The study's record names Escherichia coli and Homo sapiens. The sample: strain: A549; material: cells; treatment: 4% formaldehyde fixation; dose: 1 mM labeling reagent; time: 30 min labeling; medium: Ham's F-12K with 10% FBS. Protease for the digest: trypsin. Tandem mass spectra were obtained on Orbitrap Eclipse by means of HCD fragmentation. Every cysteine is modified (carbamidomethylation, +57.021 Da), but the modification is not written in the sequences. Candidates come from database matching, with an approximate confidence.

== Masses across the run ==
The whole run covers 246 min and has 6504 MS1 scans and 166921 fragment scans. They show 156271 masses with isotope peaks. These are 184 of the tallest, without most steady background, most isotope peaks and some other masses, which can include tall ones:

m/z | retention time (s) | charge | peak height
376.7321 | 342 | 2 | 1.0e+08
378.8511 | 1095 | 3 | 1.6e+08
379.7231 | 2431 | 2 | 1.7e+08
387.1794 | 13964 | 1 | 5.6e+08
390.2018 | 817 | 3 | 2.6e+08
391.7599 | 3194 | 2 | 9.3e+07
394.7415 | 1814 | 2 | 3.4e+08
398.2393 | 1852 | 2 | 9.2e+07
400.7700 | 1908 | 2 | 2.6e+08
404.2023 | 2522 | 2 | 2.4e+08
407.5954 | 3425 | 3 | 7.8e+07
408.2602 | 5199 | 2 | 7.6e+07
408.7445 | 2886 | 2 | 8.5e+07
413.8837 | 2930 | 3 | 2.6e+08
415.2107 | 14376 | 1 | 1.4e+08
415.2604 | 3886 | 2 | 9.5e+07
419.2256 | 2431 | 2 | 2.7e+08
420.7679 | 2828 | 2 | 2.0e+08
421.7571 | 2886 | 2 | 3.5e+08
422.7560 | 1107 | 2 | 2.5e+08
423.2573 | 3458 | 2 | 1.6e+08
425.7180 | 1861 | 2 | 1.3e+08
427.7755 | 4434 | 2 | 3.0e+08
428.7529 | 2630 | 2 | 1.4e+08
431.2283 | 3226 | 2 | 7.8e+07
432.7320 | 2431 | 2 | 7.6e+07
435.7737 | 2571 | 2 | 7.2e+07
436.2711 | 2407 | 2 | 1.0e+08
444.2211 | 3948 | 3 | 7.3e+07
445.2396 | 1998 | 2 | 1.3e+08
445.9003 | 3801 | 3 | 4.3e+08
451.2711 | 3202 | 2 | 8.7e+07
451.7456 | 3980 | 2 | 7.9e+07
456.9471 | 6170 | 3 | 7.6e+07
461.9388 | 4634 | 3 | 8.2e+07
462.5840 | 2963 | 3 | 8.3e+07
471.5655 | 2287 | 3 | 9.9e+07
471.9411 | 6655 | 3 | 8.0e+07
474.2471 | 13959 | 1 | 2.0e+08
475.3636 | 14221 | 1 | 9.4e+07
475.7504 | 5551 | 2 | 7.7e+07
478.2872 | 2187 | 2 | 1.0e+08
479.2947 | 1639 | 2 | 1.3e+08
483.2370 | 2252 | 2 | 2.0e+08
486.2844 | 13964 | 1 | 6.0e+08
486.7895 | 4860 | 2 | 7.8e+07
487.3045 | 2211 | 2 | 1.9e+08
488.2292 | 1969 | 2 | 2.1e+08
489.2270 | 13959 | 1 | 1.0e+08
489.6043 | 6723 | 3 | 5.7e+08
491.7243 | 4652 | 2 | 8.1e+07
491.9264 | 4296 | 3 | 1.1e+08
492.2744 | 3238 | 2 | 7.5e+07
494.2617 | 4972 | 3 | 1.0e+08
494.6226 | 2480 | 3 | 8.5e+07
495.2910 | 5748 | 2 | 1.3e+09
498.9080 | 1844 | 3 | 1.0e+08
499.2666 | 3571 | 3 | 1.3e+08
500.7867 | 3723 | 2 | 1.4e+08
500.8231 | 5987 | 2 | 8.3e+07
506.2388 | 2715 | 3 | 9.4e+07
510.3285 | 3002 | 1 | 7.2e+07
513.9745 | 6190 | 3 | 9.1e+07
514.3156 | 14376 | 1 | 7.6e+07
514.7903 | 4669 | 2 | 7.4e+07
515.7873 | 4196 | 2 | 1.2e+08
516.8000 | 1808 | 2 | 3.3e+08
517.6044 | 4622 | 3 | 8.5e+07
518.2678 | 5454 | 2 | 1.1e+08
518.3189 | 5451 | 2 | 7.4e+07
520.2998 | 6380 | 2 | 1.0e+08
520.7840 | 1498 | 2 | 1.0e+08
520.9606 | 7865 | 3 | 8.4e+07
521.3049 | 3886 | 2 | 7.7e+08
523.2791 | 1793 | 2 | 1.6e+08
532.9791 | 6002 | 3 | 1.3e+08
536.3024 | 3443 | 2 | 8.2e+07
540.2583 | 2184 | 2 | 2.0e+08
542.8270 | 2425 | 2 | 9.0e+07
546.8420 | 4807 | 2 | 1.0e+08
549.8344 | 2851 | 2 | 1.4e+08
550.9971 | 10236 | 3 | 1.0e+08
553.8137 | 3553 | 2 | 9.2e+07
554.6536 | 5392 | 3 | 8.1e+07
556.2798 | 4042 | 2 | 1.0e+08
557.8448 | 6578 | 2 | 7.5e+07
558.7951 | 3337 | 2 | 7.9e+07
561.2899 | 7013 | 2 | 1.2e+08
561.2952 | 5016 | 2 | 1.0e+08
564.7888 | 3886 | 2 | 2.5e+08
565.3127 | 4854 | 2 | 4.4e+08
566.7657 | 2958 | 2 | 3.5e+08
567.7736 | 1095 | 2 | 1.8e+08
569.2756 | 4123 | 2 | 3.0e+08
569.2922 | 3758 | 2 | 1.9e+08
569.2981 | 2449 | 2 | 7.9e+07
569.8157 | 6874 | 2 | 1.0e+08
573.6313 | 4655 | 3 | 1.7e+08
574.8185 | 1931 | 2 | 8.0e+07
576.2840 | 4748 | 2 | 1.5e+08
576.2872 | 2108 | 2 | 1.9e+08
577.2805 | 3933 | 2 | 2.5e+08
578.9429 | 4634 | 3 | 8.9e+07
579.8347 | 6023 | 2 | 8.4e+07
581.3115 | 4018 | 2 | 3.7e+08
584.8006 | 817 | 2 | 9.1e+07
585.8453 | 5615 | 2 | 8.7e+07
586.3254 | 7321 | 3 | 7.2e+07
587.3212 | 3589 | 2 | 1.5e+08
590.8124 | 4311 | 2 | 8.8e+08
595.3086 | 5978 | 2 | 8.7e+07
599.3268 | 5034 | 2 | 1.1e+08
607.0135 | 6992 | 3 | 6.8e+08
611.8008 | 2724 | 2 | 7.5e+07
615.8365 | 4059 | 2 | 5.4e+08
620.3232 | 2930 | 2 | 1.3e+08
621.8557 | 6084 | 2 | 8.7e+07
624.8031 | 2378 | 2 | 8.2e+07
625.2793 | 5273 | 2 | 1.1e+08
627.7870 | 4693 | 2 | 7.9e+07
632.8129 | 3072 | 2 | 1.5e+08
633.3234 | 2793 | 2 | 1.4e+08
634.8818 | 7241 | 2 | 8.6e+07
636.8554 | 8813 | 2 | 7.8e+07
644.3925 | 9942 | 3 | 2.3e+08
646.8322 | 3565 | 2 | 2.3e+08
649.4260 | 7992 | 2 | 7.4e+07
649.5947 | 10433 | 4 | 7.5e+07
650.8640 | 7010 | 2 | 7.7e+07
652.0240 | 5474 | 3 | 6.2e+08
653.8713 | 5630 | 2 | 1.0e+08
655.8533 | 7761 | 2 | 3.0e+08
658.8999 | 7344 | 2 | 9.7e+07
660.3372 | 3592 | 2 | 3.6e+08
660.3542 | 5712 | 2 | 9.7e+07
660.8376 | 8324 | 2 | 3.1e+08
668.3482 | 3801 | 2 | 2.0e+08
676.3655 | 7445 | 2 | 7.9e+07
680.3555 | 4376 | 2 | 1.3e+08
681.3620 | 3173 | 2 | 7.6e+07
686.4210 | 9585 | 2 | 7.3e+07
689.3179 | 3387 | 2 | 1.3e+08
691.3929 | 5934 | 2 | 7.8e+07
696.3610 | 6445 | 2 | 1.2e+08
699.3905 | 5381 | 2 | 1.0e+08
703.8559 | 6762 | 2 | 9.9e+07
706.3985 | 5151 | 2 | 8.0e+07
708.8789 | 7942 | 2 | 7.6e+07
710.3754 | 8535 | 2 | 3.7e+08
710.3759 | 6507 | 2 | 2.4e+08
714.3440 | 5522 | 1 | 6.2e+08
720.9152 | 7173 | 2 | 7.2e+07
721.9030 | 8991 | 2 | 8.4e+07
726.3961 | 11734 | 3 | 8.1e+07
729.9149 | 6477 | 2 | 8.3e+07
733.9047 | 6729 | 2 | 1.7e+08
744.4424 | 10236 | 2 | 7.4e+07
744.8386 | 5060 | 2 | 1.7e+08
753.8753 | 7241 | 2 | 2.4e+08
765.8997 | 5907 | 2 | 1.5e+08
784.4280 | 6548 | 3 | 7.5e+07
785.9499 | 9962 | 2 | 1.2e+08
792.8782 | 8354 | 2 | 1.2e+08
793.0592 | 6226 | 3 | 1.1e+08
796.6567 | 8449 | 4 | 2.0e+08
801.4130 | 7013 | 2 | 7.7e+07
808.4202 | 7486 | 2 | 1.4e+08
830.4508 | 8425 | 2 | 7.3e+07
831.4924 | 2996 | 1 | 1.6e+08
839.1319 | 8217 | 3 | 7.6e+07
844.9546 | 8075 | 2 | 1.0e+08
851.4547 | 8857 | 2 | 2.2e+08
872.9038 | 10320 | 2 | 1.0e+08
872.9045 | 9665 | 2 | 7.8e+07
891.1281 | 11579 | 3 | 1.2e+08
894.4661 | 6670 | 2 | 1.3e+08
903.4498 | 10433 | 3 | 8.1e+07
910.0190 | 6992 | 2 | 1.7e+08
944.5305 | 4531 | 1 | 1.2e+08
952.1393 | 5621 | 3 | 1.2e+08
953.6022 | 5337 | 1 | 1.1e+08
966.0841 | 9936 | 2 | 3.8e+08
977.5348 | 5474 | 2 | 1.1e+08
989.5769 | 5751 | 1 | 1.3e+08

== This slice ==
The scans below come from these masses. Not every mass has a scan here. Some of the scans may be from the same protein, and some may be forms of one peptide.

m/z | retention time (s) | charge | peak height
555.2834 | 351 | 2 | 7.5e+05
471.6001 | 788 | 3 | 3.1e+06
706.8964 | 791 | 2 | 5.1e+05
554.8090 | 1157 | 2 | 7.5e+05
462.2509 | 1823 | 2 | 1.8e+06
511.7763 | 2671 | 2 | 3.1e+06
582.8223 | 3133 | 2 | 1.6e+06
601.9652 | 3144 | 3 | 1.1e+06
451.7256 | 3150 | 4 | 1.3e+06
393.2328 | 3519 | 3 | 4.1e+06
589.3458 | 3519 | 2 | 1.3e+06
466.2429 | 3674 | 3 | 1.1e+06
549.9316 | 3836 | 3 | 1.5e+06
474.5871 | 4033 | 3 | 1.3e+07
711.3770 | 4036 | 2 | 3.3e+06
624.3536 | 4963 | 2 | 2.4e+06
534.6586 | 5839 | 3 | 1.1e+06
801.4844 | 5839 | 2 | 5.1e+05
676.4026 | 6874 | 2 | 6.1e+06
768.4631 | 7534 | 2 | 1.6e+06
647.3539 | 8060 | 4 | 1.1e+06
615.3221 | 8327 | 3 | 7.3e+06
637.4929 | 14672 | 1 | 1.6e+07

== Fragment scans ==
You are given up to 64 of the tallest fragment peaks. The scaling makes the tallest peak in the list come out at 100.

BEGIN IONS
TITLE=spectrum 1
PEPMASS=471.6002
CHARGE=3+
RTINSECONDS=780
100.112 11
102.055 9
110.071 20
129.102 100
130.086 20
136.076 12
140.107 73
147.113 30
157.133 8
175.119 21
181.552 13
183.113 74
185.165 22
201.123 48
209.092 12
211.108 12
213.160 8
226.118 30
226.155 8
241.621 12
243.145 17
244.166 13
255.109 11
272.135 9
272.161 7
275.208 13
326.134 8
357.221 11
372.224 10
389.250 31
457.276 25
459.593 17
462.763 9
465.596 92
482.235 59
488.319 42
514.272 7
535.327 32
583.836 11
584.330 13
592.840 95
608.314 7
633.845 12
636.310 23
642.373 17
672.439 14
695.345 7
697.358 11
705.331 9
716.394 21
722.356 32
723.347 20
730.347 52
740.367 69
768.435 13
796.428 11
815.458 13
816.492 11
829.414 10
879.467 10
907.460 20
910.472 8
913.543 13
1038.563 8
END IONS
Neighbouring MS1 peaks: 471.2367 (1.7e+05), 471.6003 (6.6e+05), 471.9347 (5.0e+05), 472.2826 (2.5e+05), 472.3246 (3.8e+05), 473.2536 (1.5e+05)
Labelled peaks: 147.113 [y1 +K] | 275.208 [y2 +K] | 389.250 [y3 +N] | 488.319 [y4 +V] | 672.439 [y5 +K(prop)] | 816.492 [y7 +GS] | 913.543 [y8 +P] | 457.276 [y8^2] | 535.327 [y9^2 +R] | 357.221 [y9^3] | 592.840 [y10^2 +D] | 642.373 [y11^2 +V] | 633.845 [b11^2] | 129.102 [y1-H2O] | 130.086 [y1-NH3] | 372.224 [y3-NH3] | 583.836 [y10-H2O^2] | 584.330 [y10-NH3^2] | 211.108 [b2-H2O] | 326.134 [b3-H2O] | 482.235 [b4-H2O] | 241.621 [b4-H2O^2] | 636.310 [b6-H2O] | 723.347 [b7-H2O] | 907.460 [b8-H2O] | 102.055 [a1] | 201.123 [a2] | 465.596 [precursor-H2O^3] | 243.145 [internal NK] | 244.166 [internal SK(prop)-CO] | 272.135 [internal DR] | 272.161 [internal SK(prop)]
Best hit: EVDRPGSK(prop)VNKK (90%)
Source protein: Large ribosomal subunit protein uL3 (RPL3, P39023)

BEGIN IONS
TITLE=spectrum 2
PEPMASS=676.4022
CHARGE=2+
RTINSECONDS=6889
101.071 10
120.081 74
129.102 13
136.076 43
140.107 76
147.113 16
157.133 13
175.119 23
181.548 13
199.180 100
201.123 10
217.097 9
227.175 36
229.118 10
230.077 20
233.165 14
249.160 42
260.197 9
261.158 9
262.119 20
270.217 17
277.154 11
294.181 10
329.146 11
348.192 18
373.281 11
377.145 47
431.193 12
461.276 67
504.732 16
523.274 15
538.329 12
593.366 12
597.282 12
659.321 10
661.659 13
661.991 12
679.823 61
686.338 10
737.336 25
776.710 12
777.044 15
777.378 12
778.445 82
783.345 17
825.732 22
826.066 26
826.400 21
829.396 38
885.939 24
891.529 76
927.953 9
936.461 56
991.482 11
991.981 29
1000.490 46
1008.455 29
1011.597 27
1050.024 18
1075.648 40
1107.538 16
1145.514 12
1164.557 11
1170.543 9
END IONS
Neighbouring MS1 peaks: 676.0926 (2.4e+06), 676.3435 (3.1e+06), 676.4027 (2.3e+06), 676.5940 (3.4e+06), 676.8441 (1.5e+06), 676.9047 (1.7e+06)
Labelled peaks: 147.113 [y1 +K] | 260.197 [y2 +I] | 373.281 [y3 +L] | 593.366 [y5 +GY] | 778.445 [y7 +GQ] | 891.529 [y8 +I] | 1075.648 [y9 +K(prop)] | 538.329 [y9^2] | 277.154 [b2 +IY] | 461.276 [b3 +K(prop)] | 129.102 [y1-H2O] | 249.160 [a2] | 101.071 [imm(Q)] | 136.076 [imm(Y)]
Best hit: IYK(prop)IGQGYLIK (90%)
Source protein: Large ribosomal subunit protein uL3 (RPL3, P39023)

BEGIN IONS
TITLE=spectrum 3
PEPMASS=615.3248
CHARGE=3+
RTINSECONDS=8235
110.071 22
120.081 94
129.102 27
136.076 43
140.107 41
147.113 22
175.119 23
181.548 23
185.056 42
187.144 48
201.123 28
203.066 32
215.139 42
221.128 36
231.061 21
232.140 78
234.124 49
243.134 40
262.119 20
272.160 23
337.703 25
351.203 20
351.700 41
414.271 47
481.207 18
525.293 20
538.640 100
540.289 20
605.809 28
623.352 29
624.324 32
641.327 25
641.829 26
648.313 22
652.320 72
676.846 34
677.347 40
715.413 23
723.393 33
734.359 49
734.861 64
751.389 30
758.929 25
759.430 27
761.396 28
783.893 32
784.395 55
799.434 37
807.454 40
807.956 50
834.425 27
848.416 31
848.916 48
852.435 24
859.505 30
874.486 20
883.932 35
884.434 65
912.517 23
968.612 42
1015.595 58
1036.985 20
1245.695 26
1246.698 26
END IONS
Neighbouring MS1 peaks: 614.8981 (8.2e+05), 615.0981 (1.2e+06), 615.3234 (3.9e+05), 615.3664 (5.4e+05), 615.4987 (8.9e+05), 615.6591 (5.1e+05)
Labelled peaks: 147.113 [y1 +K] | 799.434 [y7] | 912.517 [y8 +L] | 525.293 [y9^2 +H] | 1245.695 [y11 +PV] | 623.352 [y11^2] | 715.413 [y12^2 +K(prop)] | 758.929 [y13^2 +S] | 807.454 [y14^2 +P] | 538.640 [y14^3] | 231.061 [b2 +DD] | 129.102 [y1-H2O] | 203.066 [a2] | 110.071 [imm(H)] | 120.081 [imm(F)] | 136.076 [imm(Y)] | 759.430 [y13^2+i] | 807.956 [y14^2+i] | 1246.698 [y11+i]
Best hit: DDPSK(prop)PVHLTAFLGYK (75%)
Source protein: Large ribosomal subunit protein uL3 (RPL3, P39023), if the peptide is right

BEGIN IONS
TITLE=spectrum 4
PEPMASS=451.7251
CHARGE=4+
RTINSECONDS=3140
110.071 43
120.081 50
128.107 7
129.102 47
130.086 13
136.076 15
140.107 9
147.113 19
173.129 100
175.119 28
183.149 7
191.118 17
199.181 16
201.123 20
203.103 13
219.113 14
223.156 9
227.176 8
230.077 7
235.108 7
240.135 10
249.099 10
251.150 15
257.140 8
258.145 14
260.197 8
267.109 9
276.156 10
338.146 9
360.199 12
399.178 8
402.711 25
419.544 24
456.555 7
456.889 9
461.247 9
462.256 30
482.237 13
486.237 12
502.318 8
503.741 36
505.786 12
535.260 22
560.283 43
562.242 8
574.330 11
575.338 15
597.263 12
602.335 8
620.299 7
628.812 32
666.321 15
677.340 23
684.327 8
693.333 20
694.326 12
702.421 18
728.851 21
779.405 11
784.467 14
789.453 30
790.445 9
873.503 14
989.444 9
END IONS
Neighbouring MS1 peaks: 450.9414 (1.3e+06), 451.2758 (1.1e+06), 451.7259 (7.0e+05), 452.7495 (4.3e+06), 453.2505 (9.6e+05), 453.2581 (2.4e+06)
Labelled peaks: 175.119 [y1 +R] | 402.711 [y5^2] | 503.741 [y7^2 +SD] | 560.283 [y8^2 +I] | 628.812 [y9^2 +H] | 419.544 [y9^3] | 693.333 [y10^2 +E] | 728.851 [y11^2 +A] | 486.237 [y11^3] | 535.260 [y12^3 +F] | 201.123 [b2 +TV] | 989.444 [y7-NH3] | 620.299 [y9-NH3^2] | 684.327 [y10-H2O^2] | 173.129 [a2] | 191.118 [internal FA-CO] | 219.113 [internal FA] | 223.156 [internal HI-CO] | 249.099 [internal EH-H2O] | 251.150 [internal HI] | 267.109 [internal EH] | 338.146 [internal AEH] | 110.071 [imm(H)] | 120.081 [imm(F)]
Best hit: TVFAEHISDECK(prop)RR (85%)
Source protein: Large ribosomal subunit protein uL3 (RPL3, P39023)

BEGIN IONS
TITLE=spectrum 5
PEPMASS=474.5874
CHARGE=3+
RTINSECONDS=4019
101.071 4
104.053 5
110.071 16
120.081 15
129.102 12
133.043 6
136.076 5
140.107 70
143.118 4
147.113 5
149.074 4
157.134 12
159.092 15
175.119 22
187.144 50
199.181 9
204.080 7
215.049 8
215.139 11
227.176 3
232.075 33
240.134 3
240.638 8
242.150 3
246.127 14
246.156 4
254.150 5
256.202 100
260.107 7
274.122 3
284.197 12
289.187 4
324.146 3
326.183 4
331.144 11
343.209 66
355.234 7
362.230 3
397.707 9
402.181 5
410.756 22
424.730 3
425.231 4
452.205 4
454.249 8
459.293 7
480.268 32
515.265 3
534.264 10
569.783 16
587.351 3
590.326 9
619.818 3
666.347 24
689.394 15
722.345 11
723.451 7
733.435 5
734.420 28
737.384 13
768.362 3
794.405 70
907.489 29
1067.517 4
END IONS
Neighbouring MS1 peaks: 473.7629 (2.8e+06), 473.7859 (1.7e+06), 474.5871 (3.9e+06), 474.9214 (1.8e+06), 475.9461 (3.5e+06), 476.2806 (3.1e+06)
Labelled peaks: 175.119 [y1 +R] | 246.156 [y2 +A] | 343.209 [y3 +P] | 480.268 [y4 +H] | 240.638 [y4^2] | 666.347 [y5 +W] | 737.384 [y6 +A] | 794.405 [y7 +G] | 397.707 [y7^2] | 907.489 [y8 +I] | 454.249 [y8^2] | 1067.517 [y9 +C] | 534.264 [y9^2] | 569.783 [y10^2 +A] | 284.197 [b2 +K(prop)V] | 355.234 [b3 +A] | 515.265 [b4 +C] | 326.183 [y3-NH3] | 157.134 [a1] | 256.202 [a2] | 204.080 [internal AC-CO] | 232.075 [internal AC] | 242.150 [internal IGA] | 246.127 [internal CI-CO] | 274.122 [internal CI] | 324.146 [internal WH] | 331.144 [internal VAC] | 402.181 [internal ACIG] | 452.205 [internal GAWH] | 110.071 [imm(H)] | 133.043 [imm(C(cam))] | 159.092 [imm(W)]
Best hit: K(prop)VACIGAWHPAR (90%)
Source protein: Large ribosomal subunit protein uL3 (RPL3, P39023) (or a close relative)

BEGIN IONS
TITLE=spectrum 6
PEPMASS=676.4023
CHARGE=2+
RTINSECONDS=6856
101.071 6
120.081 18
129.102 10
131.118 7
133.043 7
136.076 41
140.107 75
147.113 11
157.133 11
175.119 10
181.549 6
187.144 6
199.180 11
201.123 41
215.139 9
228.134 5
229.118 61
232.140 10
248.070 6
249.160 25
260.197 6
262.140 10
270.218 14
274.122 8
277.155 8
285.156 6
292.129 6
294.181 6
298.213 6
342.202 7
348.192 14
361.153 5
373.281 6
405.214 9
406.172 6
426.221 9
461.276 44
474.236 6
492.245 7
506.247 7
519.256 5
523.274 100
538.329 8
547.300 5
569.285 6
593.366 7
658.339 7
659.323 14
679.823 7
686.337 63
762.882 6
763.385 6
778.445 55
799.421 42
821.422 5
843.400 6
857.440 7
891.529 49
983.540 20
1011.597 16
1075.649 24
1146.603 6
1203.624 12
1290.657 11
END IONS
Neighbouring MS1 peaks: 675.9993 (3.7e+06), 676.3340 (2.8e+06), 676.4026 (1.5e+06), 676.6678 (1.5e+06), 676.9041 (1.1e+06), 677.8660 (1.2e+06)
Same precursor as scan 2. Shared peaks include scan 2's y1, y2, y3, y5, y7, y8, y9 and y9^2.
Labelled peaks: 147.113 [y1 +K] | 260.197 [y2 +I] | 373.281 [y3 +L] | 593.366 [y5 +GY] | 778.445 [y7 +GQ] | 891.529 [y8 +I] | 1075.649 [y9 +K(prop)] | 538.329 [y9^2] | 277.155 [b2 +IY] | 461.276 [b3 +K(prop)] | 129.102 [y1-H2O] | 249.160 [a2] | 406.172 [internal GQGY] | 101.071 [imm(Q)] | 136.076 [imm(Y)]
Best hit: IYK(prop)IGQGYLIK (90%)
Source protein: Large ribosomal subunit protein uL3 (RPL3, P39023)

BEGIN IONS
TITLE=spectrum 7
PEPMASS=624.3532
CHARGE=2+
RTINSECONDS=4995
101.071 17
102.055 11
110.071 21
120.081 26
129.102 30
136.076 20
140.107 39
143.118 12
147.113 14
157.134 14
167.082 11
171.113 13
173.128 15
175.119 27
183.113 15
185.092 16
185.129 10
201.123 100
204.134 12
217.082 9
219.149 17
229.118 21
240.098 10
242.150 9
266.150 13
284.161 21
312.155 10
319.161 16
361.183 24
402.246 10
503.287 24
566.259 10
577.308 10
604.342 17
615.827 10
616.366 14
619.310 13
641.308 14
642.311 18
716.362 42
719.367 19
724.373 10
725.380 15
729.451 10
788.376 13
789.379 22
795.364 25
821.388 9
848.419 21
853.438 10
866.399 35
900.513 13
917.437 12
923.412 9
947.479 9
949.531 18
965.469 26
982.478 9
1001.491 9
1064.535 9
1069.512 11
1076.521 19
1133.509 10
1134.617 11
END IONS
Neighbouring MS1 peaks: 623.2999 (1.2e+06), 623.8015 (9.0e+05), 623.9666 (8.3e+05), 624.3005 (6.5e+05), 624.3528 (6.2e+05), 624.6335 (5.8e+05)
Labelled peaks: 147.113 [y1 +K] | 204.134 [y2 +G] | 319.161 [y3 +D] | 503.287 [y4 +K(prop)] | 616.366 [y5 +I] | 729.451 [y6 +L] | 949.531 [y8 +GY] | 1134.617 [y10 +GQ] | 171.113 [b2 +IG] | 129.102 [y1-H2O] | 143.118 [a2] | 101.071 [imm(Q)] | 136.076 [imm(Y)]
Best hit: IGQGYLIK(prop)DGK (40%)
Source protein: Large ribosomal subunit protein uL3 (RPL3, P39023), if the peptide is right

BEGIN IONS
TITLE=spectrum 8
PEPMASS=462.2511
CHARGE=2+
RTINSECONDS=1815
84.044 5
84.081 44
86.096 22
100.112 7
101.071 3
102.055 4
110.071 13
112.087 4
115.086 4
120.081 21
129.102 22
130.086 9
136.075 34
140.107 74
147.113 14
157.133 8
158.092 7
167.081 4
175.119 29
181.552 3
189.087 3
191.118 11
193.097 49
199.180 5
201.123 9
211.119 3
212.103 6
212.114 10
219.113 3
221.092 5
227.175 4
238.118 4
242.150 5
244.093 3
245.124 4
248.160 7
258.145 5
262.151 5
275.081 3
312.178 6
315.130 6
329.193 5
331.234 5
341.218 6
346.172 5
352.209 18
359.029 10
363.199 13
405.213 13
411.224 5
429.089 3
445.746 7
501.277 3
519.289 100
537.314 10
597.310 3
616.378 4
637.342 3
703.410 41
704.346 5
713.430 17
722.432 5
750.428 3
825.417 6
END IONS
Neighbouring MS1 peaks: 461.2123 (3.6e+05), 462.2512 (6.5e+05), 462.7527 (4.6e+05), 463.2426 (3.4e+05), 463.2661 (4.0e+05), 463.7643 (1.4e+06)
Labelled peaks: 175.119 [y1 +R] | 262.151 [y2 +S] | 363.199 [y3 +T] | 519.289 [y5 +GV] | 703.410 [y6 +K(prop)] | 352.209 [y6^2] | 221.092 [b2 +GY] | 405.213 [b3 +K(prop)] | 158.092 [y1-NH3] | 245.124 [y2-NH3] | 346.172 [y3-NH3] | 501.277 [y5-H2O] | 193.097 [a2] | 189.087 [internal TS] | 201.123 [internal VT] | 242.150 [internal K(prop)G] | 258.145 [internal GVT] | 341.218 [internal K(prop)GV] | 112.087 [imm(R-NH3)] | 136.075 [imm(Y)]
Best hit: GYK(prop)GVTSR (90%)
Source protein: Large ribosomal subunit protein uL3 (RPL3, P39023)

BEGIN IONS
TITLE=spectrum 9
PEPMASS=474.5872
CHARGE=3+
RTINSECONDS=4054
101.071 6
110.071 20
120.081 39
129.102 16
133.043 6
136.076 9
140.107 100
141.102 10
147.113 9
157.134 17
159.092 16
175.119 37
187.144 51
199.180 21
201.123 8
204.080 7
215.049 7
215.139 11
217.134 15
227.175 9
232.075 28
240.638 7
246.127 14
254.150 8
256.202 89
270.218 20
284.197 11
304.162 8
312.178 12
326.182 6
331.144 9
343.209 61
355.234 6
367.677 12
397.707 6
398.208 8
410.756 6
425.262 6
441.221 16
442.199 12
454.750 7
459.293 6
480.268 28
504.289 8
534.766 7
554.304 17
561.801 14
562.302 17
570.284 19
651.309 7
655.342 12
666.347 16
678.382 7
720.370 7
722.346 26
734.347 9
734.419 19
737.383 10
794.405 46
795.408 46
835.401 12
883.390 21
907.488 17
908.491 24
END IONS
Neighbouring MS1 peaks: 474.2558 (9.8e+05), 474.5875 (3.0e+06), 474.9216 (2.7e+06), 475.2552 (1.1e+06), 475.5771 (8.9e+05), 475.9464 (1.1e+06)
The same precursor as scan 5. The peaks in common include that scan's y3, y4, y4^2, y5, y6, y7, y7^2 and y8.
Labelled peaks: 175.119 [y1 +R] | 343.209 [y3 +PA] | 480.268 [y4 +H] | 240.638 [y4^2] | 666.347 [y5 +W] | 737.383 [y6 +A] | 794.405 [y7 +G] | 397.707 [y7^2] | 907.488 [y8 +I] | 284.197 [b2 +K(prop)V] | 355.234 [b3 +A] | 326.182 [y3-NH3] | 157.134 [a1] | 256.202 [a2] | 331.144 [internal VAC] | 110.071 [imm(H)] | 133.043 [imm(C(cam))] | 159.092 [imm(W)] | 795.408 [y7+i]
Best hit: K(prop)VACIGAWHPAR (85%)
Source protein: Large ribosomal subunit protein uL3 (RPL3, P39023) (or a close relative)

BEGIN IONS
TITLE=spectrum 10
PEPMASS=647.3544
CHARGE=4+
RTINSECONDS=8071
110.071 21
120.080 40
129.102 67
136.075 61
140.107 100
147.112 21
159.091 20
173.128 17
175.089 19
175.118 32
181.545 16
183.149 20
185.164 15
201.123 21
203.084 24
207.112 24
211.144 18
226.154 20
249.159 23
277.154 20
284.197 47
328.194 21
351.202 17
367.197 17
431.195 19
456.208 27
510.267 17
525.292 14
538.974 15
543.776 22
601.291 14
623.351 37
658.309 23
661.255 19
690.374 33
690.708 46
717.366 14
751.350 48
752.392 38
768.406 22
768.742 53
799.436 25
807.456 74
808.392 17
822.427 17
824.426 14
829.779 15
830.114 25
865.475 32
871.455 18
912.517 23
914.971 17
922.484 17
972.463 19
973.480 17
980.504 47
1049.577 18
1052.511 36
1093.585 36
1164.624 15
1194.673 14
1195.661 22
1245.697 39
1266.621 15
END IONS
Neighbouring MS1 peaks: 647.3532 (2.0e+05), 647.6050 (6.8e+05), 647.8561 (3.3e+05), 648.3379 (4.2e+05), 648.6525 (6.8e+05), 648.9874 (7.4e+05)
Labelled peaks: 147.112 [y1 +K] | 367.197 [y3 +GY] | 799.436 [y7] | 912.517 [y8 +L] | 1049.577 [y9 +H] | 525.292 [y9^2] | 1245.697 [y11 +PV] | 623.351 [y11^2] | 807.456 [y14^2 +PSK(prop)] | 922.484 [y16^2 +DD] | 690.374 [y18^3 +PK] | 768.406 [y20^3 +SF] | 829.779 [y21^3 +K(prop)] | 284.197 [b2 +VK(prop)] | 129.102 [y1-H2O] | 456.208 [internal PKDD] | 110.071 [imm(H)] | 120.080 [imm(F)] | 136.075 [imm(Y)] | 690.708 [y18^3+i] | 768.742 [y20^3+i] | 830.114 [y21^3+i]
Best hit: VK(prop)SFPKDDPSK(prop)PVHLTAFLGYK (85%)
Source protein: Large ribosomal subunit protein uL3 (RPL3, P39023)

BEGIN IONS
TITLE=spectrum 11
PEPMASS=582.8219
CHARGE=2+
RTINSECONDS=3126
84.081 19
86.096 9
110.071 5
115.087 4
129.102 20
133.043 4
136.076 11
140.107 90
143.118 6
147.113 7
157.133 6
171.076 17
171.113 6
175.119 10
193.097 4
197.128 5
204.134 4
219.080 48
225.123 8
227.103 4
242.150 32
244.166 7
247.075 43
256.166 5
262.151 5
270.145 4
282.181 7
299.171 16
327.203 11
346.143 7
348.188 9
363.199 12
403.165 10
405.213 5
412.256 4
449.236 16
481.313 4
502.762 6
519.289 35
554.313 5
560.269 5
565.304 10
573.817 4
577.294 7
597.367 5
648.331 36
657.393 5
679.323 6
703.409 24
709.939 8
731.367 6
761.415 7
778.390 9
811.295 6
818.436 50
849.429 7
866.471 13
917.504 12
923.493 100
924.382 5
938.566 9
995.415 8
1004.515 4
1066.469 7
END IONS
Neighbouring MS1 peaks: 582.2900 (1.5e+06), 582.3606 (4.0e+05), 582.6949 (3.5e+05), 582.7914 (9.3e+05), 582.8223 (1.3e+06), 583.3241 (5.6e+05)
Relative to scan 8, the neutral mass is about 241.14 Da heavier. Recurring here: that scan's y1, y2, y3, y5 and y6.
Labelled peaks: 175.119 [y1 +R] | 262.151 [y2 +S] | 363.199 [y3 +T] | 519.289 [y5 +GV] | 703.409 [y6 +K(prop)] | 866.471 [y7 +Y] | 923.493 [y8 +G] | 554.313 [y9^2 +K(prop)] | 242.150 [b2 +GK(prop)] | 299.171 [b3 +G] | 225.123 [b2-NH3] | 573.817 [precursor-H2O^2] | 405.213 [internal K(prop)GY] | 136.076 [imm(Y)]
Best hit: GK(prop)GYK(prop)GVTSR (90%)
Source protein: Large ribosomal subunit protein uL3 (RPL3, P39023)

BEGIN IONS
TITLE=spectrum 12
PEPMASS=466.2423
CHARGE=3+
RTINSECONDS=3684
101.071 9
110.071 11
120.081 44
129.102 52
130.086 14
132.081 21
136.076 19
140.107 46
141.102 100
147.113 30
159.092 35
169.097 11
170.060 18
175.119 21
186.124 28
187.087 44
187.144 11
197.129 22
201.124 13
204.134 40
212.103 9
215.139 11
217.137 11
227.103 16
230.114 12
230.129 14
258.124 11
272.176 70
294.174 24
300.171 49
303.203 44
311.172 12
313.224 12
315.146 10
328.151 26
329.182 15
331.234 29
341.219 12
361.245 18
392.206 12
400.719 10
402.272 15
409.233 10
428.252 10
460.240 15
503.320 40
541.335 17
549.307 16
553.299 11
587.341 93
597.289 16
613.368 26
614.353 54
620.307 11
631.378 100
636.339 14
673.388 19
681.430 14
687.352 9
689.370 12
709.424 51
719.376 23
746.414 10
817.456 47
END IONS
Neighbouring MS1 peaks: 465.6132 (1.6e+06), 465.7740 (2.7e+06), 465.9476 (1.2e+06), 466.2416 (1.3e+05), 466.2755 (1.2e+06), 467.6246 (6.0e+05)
Labelled peaks: 147.113 [y1 +K] | 331.234 [y2 +K(prop)] | 549.307 [y4 +SM] | 636.339 [y5 +S] | 392.206 [y6^2 +F] | 129.102 [y1-H2O] | 130.086 [y1-NH3] | 313.224 [y2-H2O] | 597.289 [b5-NH3] | 101.071 [a1] | 460.240 [precursor-H2O^3] | 120.081 [imm(F)]
Best hit: QLEKDFSSMK(prop)K (40%)
Source protein: Large ribosomal subunit protein uL3 (RPL3, P39023), if the peptide is right

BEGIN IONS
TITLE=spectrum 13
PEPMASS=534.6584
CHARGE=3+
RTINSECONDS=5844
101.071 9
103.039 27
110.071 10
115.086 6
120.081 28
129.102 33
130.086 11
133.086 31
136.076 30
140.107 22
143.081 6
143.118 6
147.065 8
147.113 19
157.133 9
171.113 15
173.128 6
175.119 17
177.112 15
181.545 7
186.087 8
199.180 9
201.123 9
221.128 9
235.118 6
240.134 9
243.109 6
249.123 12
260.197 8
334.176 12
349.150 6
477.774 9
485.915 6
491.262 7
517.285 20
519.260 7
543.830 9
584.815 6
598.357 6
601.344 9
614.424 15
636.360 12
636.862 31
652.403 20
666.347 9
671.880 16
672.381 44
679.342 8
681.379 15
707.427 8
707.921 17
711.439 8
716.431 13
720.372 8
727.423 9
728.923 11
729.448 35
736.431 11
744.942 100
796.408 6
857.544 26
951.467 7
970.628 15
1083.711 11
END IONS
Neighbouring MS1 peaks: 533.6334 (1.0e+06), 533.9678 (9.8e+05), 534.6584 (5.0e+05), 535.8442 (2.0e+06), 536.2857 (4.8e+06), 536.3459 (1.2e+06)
Labelled peaks: 147.113 [y1 +K] | 260.197 [y2 +I] | 614.424 [y5 +GK(prop)L] | 729.448 [y6 +D] | 857.544 [y7 +K] | 970.628 [y8 +I] | 1083.711 [y9 +L] | 652.403 [y11^2 +GY] | 716.431 [y12^2 +Q] | 744.942 [y13^2 +G] | 171.113 [b2 +IG] | 519.260 [b5 +QGY] | 129.102 [y1-H2O] | 130.086 [y1-NH3] | 711.439 [y6-H2O] | 707.427 [y12-H2O^2] | 707.921 [y12-NH3^2] | 736.431 [y13-NH3^2] | 143.118 [a2] | 491.262 [a5] | 186.087 [internal GQ] | 243.109 [internal GQG] | 334.176 [internal GYL] | 349.150 [internal QGY] | 101.071 [imm(Q)] | 136.076 [imm(Y)]
Best hit: IGQGYLIKDGK(prop)LIK (85%)
Source protein: Large ribosomal subunit protein uL3 (RPL3, P39023)

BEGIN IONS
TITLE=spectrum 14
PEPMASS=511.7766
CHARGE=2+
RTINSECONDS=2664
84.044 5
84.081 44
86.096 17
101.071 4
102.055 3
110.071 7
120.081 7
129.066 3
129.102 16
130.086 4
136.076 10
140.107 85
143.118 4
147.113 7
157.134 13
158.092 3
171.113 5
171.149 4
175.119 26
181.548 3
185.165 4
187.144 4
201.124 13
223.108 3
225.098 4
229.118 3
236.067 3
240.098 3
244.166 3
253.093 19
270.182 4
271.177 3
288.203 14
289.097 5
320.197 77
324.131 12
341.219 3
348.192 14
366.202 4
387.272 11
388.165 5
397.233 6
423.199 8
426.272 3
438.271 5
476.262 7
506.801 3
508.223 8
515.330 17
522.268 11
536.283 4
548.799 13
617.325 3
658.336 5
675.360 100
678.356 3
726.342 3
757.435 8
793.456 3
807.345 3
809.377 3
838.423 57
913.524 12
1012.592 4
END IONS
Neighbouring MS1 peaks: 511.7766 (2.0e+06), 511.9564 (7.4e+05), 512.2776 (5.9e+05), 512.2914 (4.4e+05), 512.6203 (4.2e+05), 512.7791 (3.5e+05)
Labelled peaks: 175.119 [y1 +R] | 288.203 [y2 +I] | 387.272 [y3 +V] | 515.330 [y4 +Q] | 675.360 [y5 +C] | 838.423 [y6 +Y] | 348.192 [b2 +K(prop)Y] | 508.223 [b3 +C] | 158.092 [y1-NH3] | 271.177 [y2-NH3] | 658.336 [y5-NH3] | 157.134 [a1] | 320.197 [a2] | 289.097 [internal CQ] | 341.219 [internal QVI] | 388.165 [internal CQV] | 84.044 [imm(Q-NH3)] | 86.096 [imm(L/I)] | 101.071 [imm(Q)] | 136.076 [imm(Y)]
Best hit: K(prop)YCQVIR (90%)
Source protein: Large ribosomal subunit protein uL3 (RPL3, P39023)

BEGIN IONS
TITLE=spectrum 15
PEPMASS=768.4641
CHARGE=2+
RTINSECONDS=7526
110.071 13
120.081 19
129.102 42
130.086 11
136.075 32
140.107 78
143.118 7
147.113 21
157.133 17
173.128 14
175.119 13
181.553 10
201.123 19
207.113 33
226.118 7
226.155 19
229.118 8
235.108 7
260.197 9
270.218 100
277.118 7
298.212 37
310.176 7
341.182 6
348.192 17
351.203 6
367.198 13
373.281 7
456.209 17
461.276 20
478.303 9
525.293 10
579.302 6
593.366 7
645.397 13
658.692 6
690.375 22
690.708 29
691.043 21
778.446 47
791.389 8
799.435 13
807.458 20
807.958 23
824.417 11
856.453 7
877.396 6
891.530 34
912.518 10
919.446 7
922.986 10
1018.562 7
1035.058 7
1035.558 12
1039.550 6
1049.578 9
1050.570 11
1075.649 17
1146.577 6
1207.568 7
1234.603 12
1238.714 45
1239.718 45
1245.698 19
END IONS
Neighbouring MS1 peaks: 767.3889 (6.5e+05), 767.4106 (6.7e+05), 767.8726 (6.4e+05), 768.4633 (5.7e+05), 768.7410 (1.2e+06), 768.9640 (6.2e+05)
Against scan 6, the neutral mass is about 184.12 Da heavier. The peaks in common include that scan's y1, y2, y3, y5, y7, y8 and y9. Shifted by that mass: that scan's b2 to 461.276 (b3 here), b3 to 645.397 (b4 here).
Labelled peaks: 147.113 [y1 +K] | 260.197 [y2 +I] | 373.281 [y3 +L] | 593.366 [y5 +GY] | 778.446 [y7 +GQ] | 891.530 [y8 +I] | 1075.649 [y9 +K(prop)] | 1238.714 [y10 +Y] | 298.212 [b2 +K(prop)I] | 461.276 [b3 +Y] | 645.397 [b4 +K(prop)] | 129.102 [y1-H2O] | 130.086 [y1-NH3] | 157.133 [a1] | 270.218 [a2] | 136.075 [imm(Y)] | 1239.718 [y10+i]
Best hit: K(prop)IYK(prop)IGQGYLIK (90%)
Source protein: Large ribosomal subunit protein uL3 (RPL3, P39023)

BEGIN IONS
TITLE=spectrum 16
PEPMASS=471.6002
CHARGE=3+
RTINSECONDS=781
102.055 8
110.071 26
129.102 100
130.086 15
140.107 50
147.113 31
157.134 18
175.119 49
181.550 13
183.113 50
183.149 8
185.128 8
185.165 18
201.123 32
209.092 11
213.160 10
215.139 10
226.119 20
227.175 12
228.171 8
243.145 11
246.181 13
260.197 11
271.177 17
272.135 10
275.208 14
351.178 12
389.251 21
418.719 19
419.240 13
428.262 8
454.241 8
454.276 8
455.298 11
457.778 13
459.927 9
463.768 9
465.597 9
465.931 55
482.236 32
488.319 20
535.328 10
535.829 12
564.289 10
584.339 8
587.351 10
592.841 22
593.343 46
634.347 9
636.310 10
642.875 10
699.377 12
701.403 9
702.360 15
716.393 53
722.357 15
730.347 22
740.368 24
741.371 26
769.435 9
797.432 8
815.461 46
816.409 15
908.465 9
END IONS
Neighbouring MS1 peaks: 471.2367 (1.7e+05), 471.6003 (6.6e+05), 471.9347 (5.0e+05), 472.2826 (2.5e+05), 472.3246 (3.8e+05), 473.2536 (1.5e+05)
The same precursor as scan 1 and at about the same time. Recurring here: that scan's y1, y2, y3, y4, y9^2 and y10^2.
Labelled peaks: 147.113 [y1 +K] | 275.208 [y2 +K] | 389.251 [y3 +N] | 488.319 [y4 +V] | 535.328 [y9^2] | 592.841 [y10^2 +D] | 129.102 [y1-H2O] | 130.086 [y1-NH3] | 482.236 [b4-H2O] | 636.310 [b6-H2O] | 102.055 [a1] | 201.123 [a2] | 465.597 [precursor-H2O^3] | 535.829 [y9^2+i]
Best hit: EVDRPGSK(prop)VNKK (90%)
Source protein: Large ribosomal subunit protein uL3 (RPL3, P39023)

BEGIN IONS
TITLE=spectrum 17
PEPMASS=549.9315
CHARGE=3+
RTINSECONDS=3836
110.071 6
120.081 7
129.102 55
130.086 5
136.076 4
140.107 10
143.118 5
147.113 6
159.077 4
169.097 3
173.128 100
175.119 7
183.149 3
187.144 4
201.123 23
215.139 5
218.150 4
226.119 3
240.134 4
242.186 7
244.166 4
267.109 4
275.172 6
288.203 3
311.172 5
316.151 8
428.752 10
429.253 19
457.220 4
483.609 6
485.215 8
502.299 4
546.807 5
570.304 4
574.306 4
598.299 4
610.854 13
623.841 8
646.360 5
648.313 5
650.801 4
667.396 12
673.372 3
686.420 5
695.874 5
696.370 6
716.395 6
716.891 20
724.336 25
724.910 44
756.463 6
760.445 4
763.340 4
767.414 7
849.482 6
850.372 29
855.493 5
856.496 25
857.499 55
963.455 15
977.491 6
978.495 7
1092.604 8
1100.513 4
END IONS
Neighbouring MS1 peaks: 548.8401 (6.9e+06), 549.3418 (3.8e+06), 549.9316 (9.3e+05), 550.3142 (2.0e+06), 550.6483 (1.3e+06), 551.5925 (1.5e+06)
Against scan 4, the neutral mass is about 156.10 Da lighter. The peaks in common include scan 4's b2 and y1. Shifted by that mass, divided by the ion's charge: scan 4's y11^2 to 650.801 (y10^2 here).
Labelled peaks: 175.119 [y1 +R] | 648.313 [y4 +ECK(prop)] | 763.340 [y5 +D] | 850.372 [y6 +S] | 963.455 [y7 +I] | 1100.513 [y8 +H] | 650.801 [y10^2 +AE] | 724.336 [y11^2 +F] | 201.123 [b2 +TV] | 316.151 [y4-NH3^2] | 173.128 [a2] | 485.215 [internal FAEH] | 110.071 [imm(H)] | 120.081 [imm(F)]
Best hit: TVFAEHISDECK(prop)R (85%)
Source protein: Large ribosomal subunit protein uL3 (RPL3, P39023)

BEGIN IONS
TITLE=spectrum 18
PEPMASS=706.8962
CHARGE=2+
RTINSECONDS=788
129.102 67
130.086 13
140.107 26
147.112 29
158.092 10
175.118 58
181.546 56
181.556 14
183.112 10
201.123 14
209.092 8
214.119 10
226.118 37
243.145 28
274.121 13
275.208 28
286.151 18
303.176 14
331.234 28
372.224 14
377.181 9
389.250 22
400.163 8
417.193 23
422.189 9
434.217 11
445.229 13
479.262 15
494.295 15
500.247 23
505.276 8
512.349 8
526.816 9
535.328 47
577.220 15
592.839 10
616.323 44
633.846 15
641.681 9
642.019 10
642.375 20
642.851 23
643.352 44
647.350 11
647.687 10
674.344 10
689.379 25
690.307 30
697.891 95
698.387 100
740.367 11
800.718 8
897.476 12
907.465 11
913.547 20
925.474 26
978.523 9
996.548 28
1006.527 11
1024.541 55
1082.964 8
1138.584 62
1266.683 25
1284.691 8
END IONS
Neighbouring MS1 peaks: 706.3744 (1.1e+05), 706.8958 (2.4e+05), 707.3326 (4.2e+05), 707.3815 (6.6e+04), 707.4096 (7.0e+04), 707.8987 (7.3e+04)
Same neutral mass as scan 1, at another charge and at about the same time. Shared peaks include that scan's b11^2, y1, y2, y3, y8, y9^2, y10^2 and y11^2.
Labelled peaks: 147.112 [y1 +K] | 275.208 [y2 +K] | 389.250 [y3 +N] | 913.547 [y8] | 535.328 [y9^2 +R] | 592.839 [y10^2 +D] | 642.375 [y11^2 +V] | 500.247 [b4] | 925.474 [b8] | 1024.541 [b9 +V] | 1138.584 [b10 +N] | 1266.683 [b11 +K] | 633.846 [b11^2] | 129.102 [y1-H2O] | 130.086 [y1-NH3] | 372.224 [y3-NH3] | 526.816 [y9-NH3^2] | 907.465 [b8-H2O] | 1006.527 [b9-H2O] | 201.123 [a2] | 897.476 [a8] | 996.548 [a9] | 697.891 [precursor-H2O^2] | 698.387 [precursor-NH3^2] | 214.119 [internal VN] | 243.145 [internal NK]
Best hit: EVDRPGSK(prop)VNKK (90%)
Source protein: Large ribosomal subunit protein uL3 (RPL3, P39023)

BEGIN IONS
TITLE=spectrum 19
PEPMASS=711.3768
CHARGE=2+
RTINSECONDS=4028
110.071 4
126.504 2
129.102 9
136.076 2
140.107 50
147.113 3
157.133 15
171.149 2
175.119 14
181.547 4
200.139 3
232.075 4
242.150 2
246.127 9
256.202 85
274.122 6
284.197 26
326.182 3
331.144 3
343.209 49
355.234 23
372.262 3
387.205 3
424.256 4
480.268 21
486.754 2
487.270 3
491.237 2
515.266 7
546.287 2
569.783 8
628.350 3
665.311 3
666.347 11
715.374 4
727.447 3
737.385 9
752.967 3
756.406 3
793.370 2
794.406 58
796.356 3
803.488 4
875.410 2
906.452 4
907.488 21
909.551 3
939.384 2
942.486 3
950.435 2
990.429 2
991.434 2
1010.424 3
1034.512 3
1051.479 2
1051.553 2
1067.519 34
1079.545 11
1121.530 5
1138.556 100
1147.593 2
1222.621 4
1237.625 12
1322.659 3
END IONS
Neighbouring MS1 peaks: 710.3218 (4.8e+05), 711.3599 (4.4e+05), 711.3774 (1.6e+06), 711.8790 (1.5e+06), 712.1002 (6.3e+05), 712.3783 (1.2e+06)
Same neutral mass as scan 9, at another charge and at about the same time. The peaks in common include scan 9's b3, y1, y3, y4, y5, y6, y7 and y8.
Labelled peaks: 175.119 [y1 +R] | 343.209 [y3 +PA] | 480.268 [y4 +H] | 666.347 [y5 +W] | 737.385 [y6 +A] | 794.406 [y7 +G] | 907.488 [y8 +I] | 1067.519 [y9 +C] | 1138.556 [y10 +A] | 569.783 [y10^2] | 1237.625 [y11 +V] | 284.197 [b2 +K(prop)V] | 355.234 [b3 +A] | 515.266 [b4 +C] | 628.350 [b5 +I] | 756.406 [b7 +GA] | 942.486 [b8 +W] | 1079.545 [b9 +H] | 326.182 [y3-NH3] | 1121.530 [y10-NH3] | 157.133 [a1] | 256.202 [a2] | 487.270 [a4] | 1051.553 [a9] | 232.075 [internal AC] | 242.150 [internal IGA] | 246.127 [internal CI-CO] | 274.122 [internal CI] | 331.144 [internal VAC] | 110.071 [imm(H)]
Best hit: K(prop)VACIGAWHPAR (85%)
Source protein: Large ribosomal subunit protein uL3 (RPL3, P39023) (or a close relative)

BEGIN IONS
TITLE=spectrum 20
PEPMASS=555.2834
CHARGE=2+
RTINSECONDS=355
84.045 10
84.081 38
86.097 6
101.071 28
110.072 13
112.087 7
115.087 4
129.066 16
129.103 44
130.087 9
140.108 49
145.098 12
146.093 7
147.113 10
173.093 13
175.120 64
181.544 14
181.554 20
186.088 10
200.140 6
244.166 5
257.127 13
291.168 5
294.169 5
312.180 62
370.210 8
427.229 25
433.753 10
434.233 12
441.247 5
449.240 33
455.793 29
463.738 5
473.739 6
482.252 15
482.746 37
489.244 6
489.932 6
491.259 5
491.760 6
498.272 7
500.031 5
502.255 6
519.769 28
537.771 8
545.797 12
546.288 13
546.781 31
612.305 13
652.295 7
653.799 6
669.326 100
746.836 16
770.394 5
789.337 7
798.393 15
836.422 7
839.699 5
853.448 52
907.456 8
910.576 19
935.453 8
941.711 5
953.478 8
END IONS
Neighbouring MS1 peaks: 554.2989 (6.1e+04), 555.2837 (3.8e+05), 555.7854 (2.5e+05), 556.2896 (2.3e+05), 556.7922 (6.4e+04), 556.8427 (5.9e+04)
Labelled peaks: 175.120 [y1 +R] | 312.180 [y2 +H] | 449.240 [y3 +H] | 612.305 [y4 +Y] | 669.326 [y5 +G] | 853.448 [y6 +K(prop)] | 427.229 [y6^2] | 491.259 [y7^2 +Q] | 519.769 [y8^2 +G] | 129.066 [b2 +AG] | 257.127 [b3 +Q] | 441.247 [b4 +K(prop)] | 498.272 [b5 +G] | 798.393 [b7 +YH] | 935.453 [b8 +H] | 294.169 [y2-H2O] | 652.295 [y5-NH3] | 836.422 [y6-NH3] | 482.746 [y7-NH3^2] | 101.071 [a2] | 907.456 [a8] | 546.288 [precursor-H2O^2] | 546.781 [precursor-NH3^2] | 186.088 [internal GQ] | 370.210 [internal GQK(prop)] | 84.045 [imm(Q-NH3)] | 110.072 [imm(H)] | 112.087 [imm(R-NH3)] | 491.760 [y7^2+i]
Best hit: AGQK(prop)GYHHR (90%)
Source protein: Large ribosomal subunit protein uL3 (RPL3, P39023) (or a close relative)

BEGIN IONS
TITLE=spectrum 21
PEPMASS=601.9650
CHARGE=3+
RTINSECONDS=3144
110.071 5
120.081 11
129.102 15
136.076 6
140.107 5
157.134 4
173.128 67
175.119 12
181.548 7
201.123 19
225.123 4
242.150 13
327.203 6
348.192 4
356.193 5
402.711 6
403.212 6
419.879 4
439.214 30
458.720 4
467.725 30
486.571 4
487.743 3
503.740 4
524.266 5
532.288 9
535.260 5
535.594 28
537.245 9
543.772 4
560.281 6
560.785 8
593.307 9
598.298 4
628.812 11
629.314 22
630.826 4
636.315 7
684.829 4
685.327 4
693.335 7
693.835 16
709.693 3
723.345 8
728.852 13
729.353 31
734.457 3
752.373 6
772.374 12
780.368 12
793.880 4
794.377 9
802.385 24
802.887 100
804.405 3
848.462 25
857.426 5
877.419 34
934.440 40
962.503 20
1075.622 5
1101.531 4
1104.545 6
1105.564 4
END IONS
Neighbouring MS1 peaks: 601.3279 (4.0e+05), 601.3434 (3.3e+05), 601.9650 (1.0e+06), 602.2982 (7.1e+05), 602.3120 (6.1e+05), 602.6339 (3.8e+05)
Same neutral mass as scan 4, in a different charge state and at about the same time. Shared peaks include scan 4's y1, y5^2, y7^2, y8^2, y9^2, y10^2, y11^2 and y12^3.
Labelled peaks: 175.119 [y1 +R] | 402.711 [y5^2] | 503.740 [y7^2 +SD] | 560.281 [y8^2 +I] | 628.812 [y9^2 +H] | 693.335 [y10^2 +E] | 728.852 [y11^2 +A] | 802.385 [y12^2 +F] | 535.260 [y12^3] | 201.123 [b2 +TV] | 348.192 [b3 +F] | 685.327 [b6 +AEH] | 793.880 [y12-NH3^2] | 173.128 [a2] | 110.071 [imm(H)] | 120.081 [imm(F)] | 403.212 [y5^2+i]
Best hit: TVFAEHISDECK(prop)RR (85%)
Source protein: Large ribosomal subunit protein uL3 (RPL3, P39023)

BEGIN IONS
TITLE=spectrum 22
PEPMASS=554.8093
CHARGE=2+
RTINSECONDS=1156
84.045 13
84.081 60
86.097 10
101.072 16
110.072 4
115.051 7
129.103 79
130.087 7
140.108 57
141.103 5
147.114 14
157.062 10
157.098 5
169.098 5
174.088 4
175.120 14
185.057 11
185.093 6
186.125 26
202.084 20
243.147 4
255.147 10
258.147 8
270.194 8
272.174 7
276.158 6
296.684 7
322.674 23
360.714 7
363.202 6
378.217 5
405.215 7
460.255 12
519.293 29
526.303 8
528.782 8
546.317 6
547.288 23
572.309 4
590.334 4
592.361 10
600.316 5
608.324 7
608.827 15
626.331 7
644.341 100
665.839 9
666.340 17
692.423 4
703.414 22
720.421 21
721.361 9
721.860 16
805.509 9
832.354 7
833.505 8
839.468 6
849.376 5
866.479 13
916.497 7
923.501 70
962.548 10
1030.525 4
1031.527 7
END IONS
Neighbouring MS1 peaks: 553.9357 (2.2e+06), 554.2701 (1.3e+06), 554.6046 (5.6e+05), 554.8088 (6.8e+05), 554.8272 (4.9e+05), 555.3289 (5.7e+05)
Relative to scan 11, this peptide measures about 56.03 Da lighter. Shared peaks include that scan's y1, y3, y5, y6, y7 and y8. Shifted by that mass, divided by the ion's charge: scan 11's b2 to 186.125, b3 to 243.147, y9^2 to 526.303.
Labelled peaks: 175.120 [y1 +R] | 363.202 [y3 +TS] | 519.293 [y5 +GV] | 703.414 [y6 +K(prop)] | 866.479 [y7 +Y] | 923.501 [y8 +G] | 526.303 [y9^2 +K] | 186.125 [b2 +GK] | 243.147 [b3 +G] | 590.334 [b5 +YK(prop)] | 169.098 [b2-NH3] | 916.497 [b9-H2O] | 258.147 [internal GVT] | 405.215 [internal GYK(prop)] | 84.081 [imm(K-NH3)]
Best hit: GKGYK(prop)GVTSR (90%)
Source protein: Large ribosomal subunit protein uL3 (RPL3, P39023)

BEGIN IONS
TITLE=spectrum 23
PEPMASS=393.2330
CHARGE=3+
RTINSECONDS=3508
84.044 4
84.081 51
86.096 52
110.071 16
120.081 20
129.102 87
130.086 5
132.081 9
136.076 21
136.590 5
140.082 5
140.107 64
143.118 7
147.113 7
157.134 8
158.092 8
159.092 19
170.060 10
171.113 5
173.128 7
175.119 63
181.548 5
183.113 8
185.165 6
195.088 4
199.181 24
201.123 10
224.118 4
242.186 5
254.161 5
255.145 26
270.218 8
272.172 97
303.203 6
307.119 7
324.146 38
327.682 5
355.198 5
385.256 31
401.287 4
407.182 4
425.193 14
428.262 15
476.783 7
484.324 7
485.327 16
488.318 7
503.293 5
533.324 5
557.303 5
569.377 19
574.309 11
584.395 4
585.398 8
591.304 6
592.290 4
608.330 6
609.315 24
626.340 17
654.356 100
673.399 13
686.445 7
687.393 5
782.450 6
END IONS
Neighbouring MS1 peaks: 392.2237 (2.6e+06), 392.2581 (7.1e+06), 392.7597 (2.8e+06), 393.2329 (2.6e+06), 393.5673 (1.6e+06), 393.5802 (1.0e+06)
Labelled peaks: 175.119 [y1 +R] | 272.172 [y2 +P] | 136.590 [y2^2] | 385.256 [y3 +L] | 569.377 [y4 +K(prop)] | 324.146 [b2 +WH] | 425.193 [b3 +T] | 609.315 [b4 +K(prop)] | 158.092 [y1-NH3] | 254.161 [y2-H2O] | 255.145 [y2-NH3] | 407.182 [b3-H2O] | 591.304 [b4-H2O] | 592.290 [b4-NH3] | 86.096 [imm(L/I)] | 110.071 [imm(H)] | 159.092 [imm(W)]
Best hit: WHTK(prop)K(prop)LPR (90%)
Source protein: Large ribosomal subunit protein uL3 (RPL3, P39023) (or a close relative)

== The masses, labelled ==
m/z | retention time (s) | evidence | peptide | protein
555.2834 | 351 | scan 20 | AGQK(prop)GYHHR | RPL3 (or a close relative)
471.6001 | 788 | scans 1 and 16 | EVDRPGSK(prop)VNKK | RPL3
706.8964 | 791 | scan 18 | EVDRPGSK(prop)VNKK | RPL3
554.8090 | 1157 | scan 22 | GKGYK(prop)GVTSR | RPL3
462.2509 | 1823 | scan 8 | GYK(prop)GVTSR | RPL3
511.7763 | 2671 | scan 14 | K(prop)YCQVIR | RPL3
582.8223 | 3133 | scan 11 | GK(prop)GYK(prop)GVTSR | RPL3
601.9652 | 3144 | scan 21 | TVFAEHISDECK(prop)RR | RPL3
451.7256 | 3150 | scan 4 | TVFAEHISDECK(prop)RR | RPL3
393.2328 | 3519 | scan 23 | WHTK(prop)K(prop)LPR | RPL3 (or a close relative)
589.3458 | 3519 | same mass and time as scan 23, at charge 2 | WHTK(prop)K(prop)LPR | RPL3 (or a close relative)
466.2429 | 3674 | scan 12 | QLEKDFSSMK(prop)K (only a guess) | RPL3, if the peptide is right
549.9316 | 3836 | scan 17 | TVFAEHISDECK(prop)R | RPL3
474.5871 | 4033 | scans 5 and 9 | K(prop)VACIGAWHPAR | RPL3 (or a close relative)
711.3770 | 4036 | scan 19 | K(prop)VACIGAWHPAR | RPL3 (or a close relative)
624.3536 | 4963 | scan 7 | IGQGYLIK(prop)DGK (only a guess) | RPL3, if the peptide is right
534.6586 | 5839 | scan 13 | IGQGYLIKDGK(prop)LIK | RPL3
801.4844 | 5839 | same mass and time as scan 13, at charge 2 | IGQGYLIKDGK(prop)LIK | RPL3
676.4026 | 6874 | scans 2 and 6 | IYK(prop)IGQGYLIK | RPL3
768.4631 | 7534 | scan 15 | K(prop)IYK(prop)IGQGYLIK | RPL3
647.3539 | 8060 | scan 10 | VK(prop)SFPKDDPSK(prop)PVHLTAFLGYK | RPL3
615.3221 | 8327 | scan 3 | DDPSK(prop)PVHLTAFLGYK (uncertain) | RPL3, if the peptide is right
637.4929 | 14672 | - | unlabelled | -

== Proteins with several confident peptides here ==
- Scans 1, 2, 4, 5, 6, 8, 9, 10, 11, 13, 14, 15, 16, 17, 18, 19, 20, 21, 22 and 23: 13 peptides of Large ribosomal subunit protein uL3 (RPL3, P39023). These scans cover residues 29-50, 59-70, 104-117, 155-161, 225-242, 250-261, 269-277 and 283-300 of its 403 residues. 3 of the peptides could also come from a close relative. Scans 3, 7 and 12 may belong here too.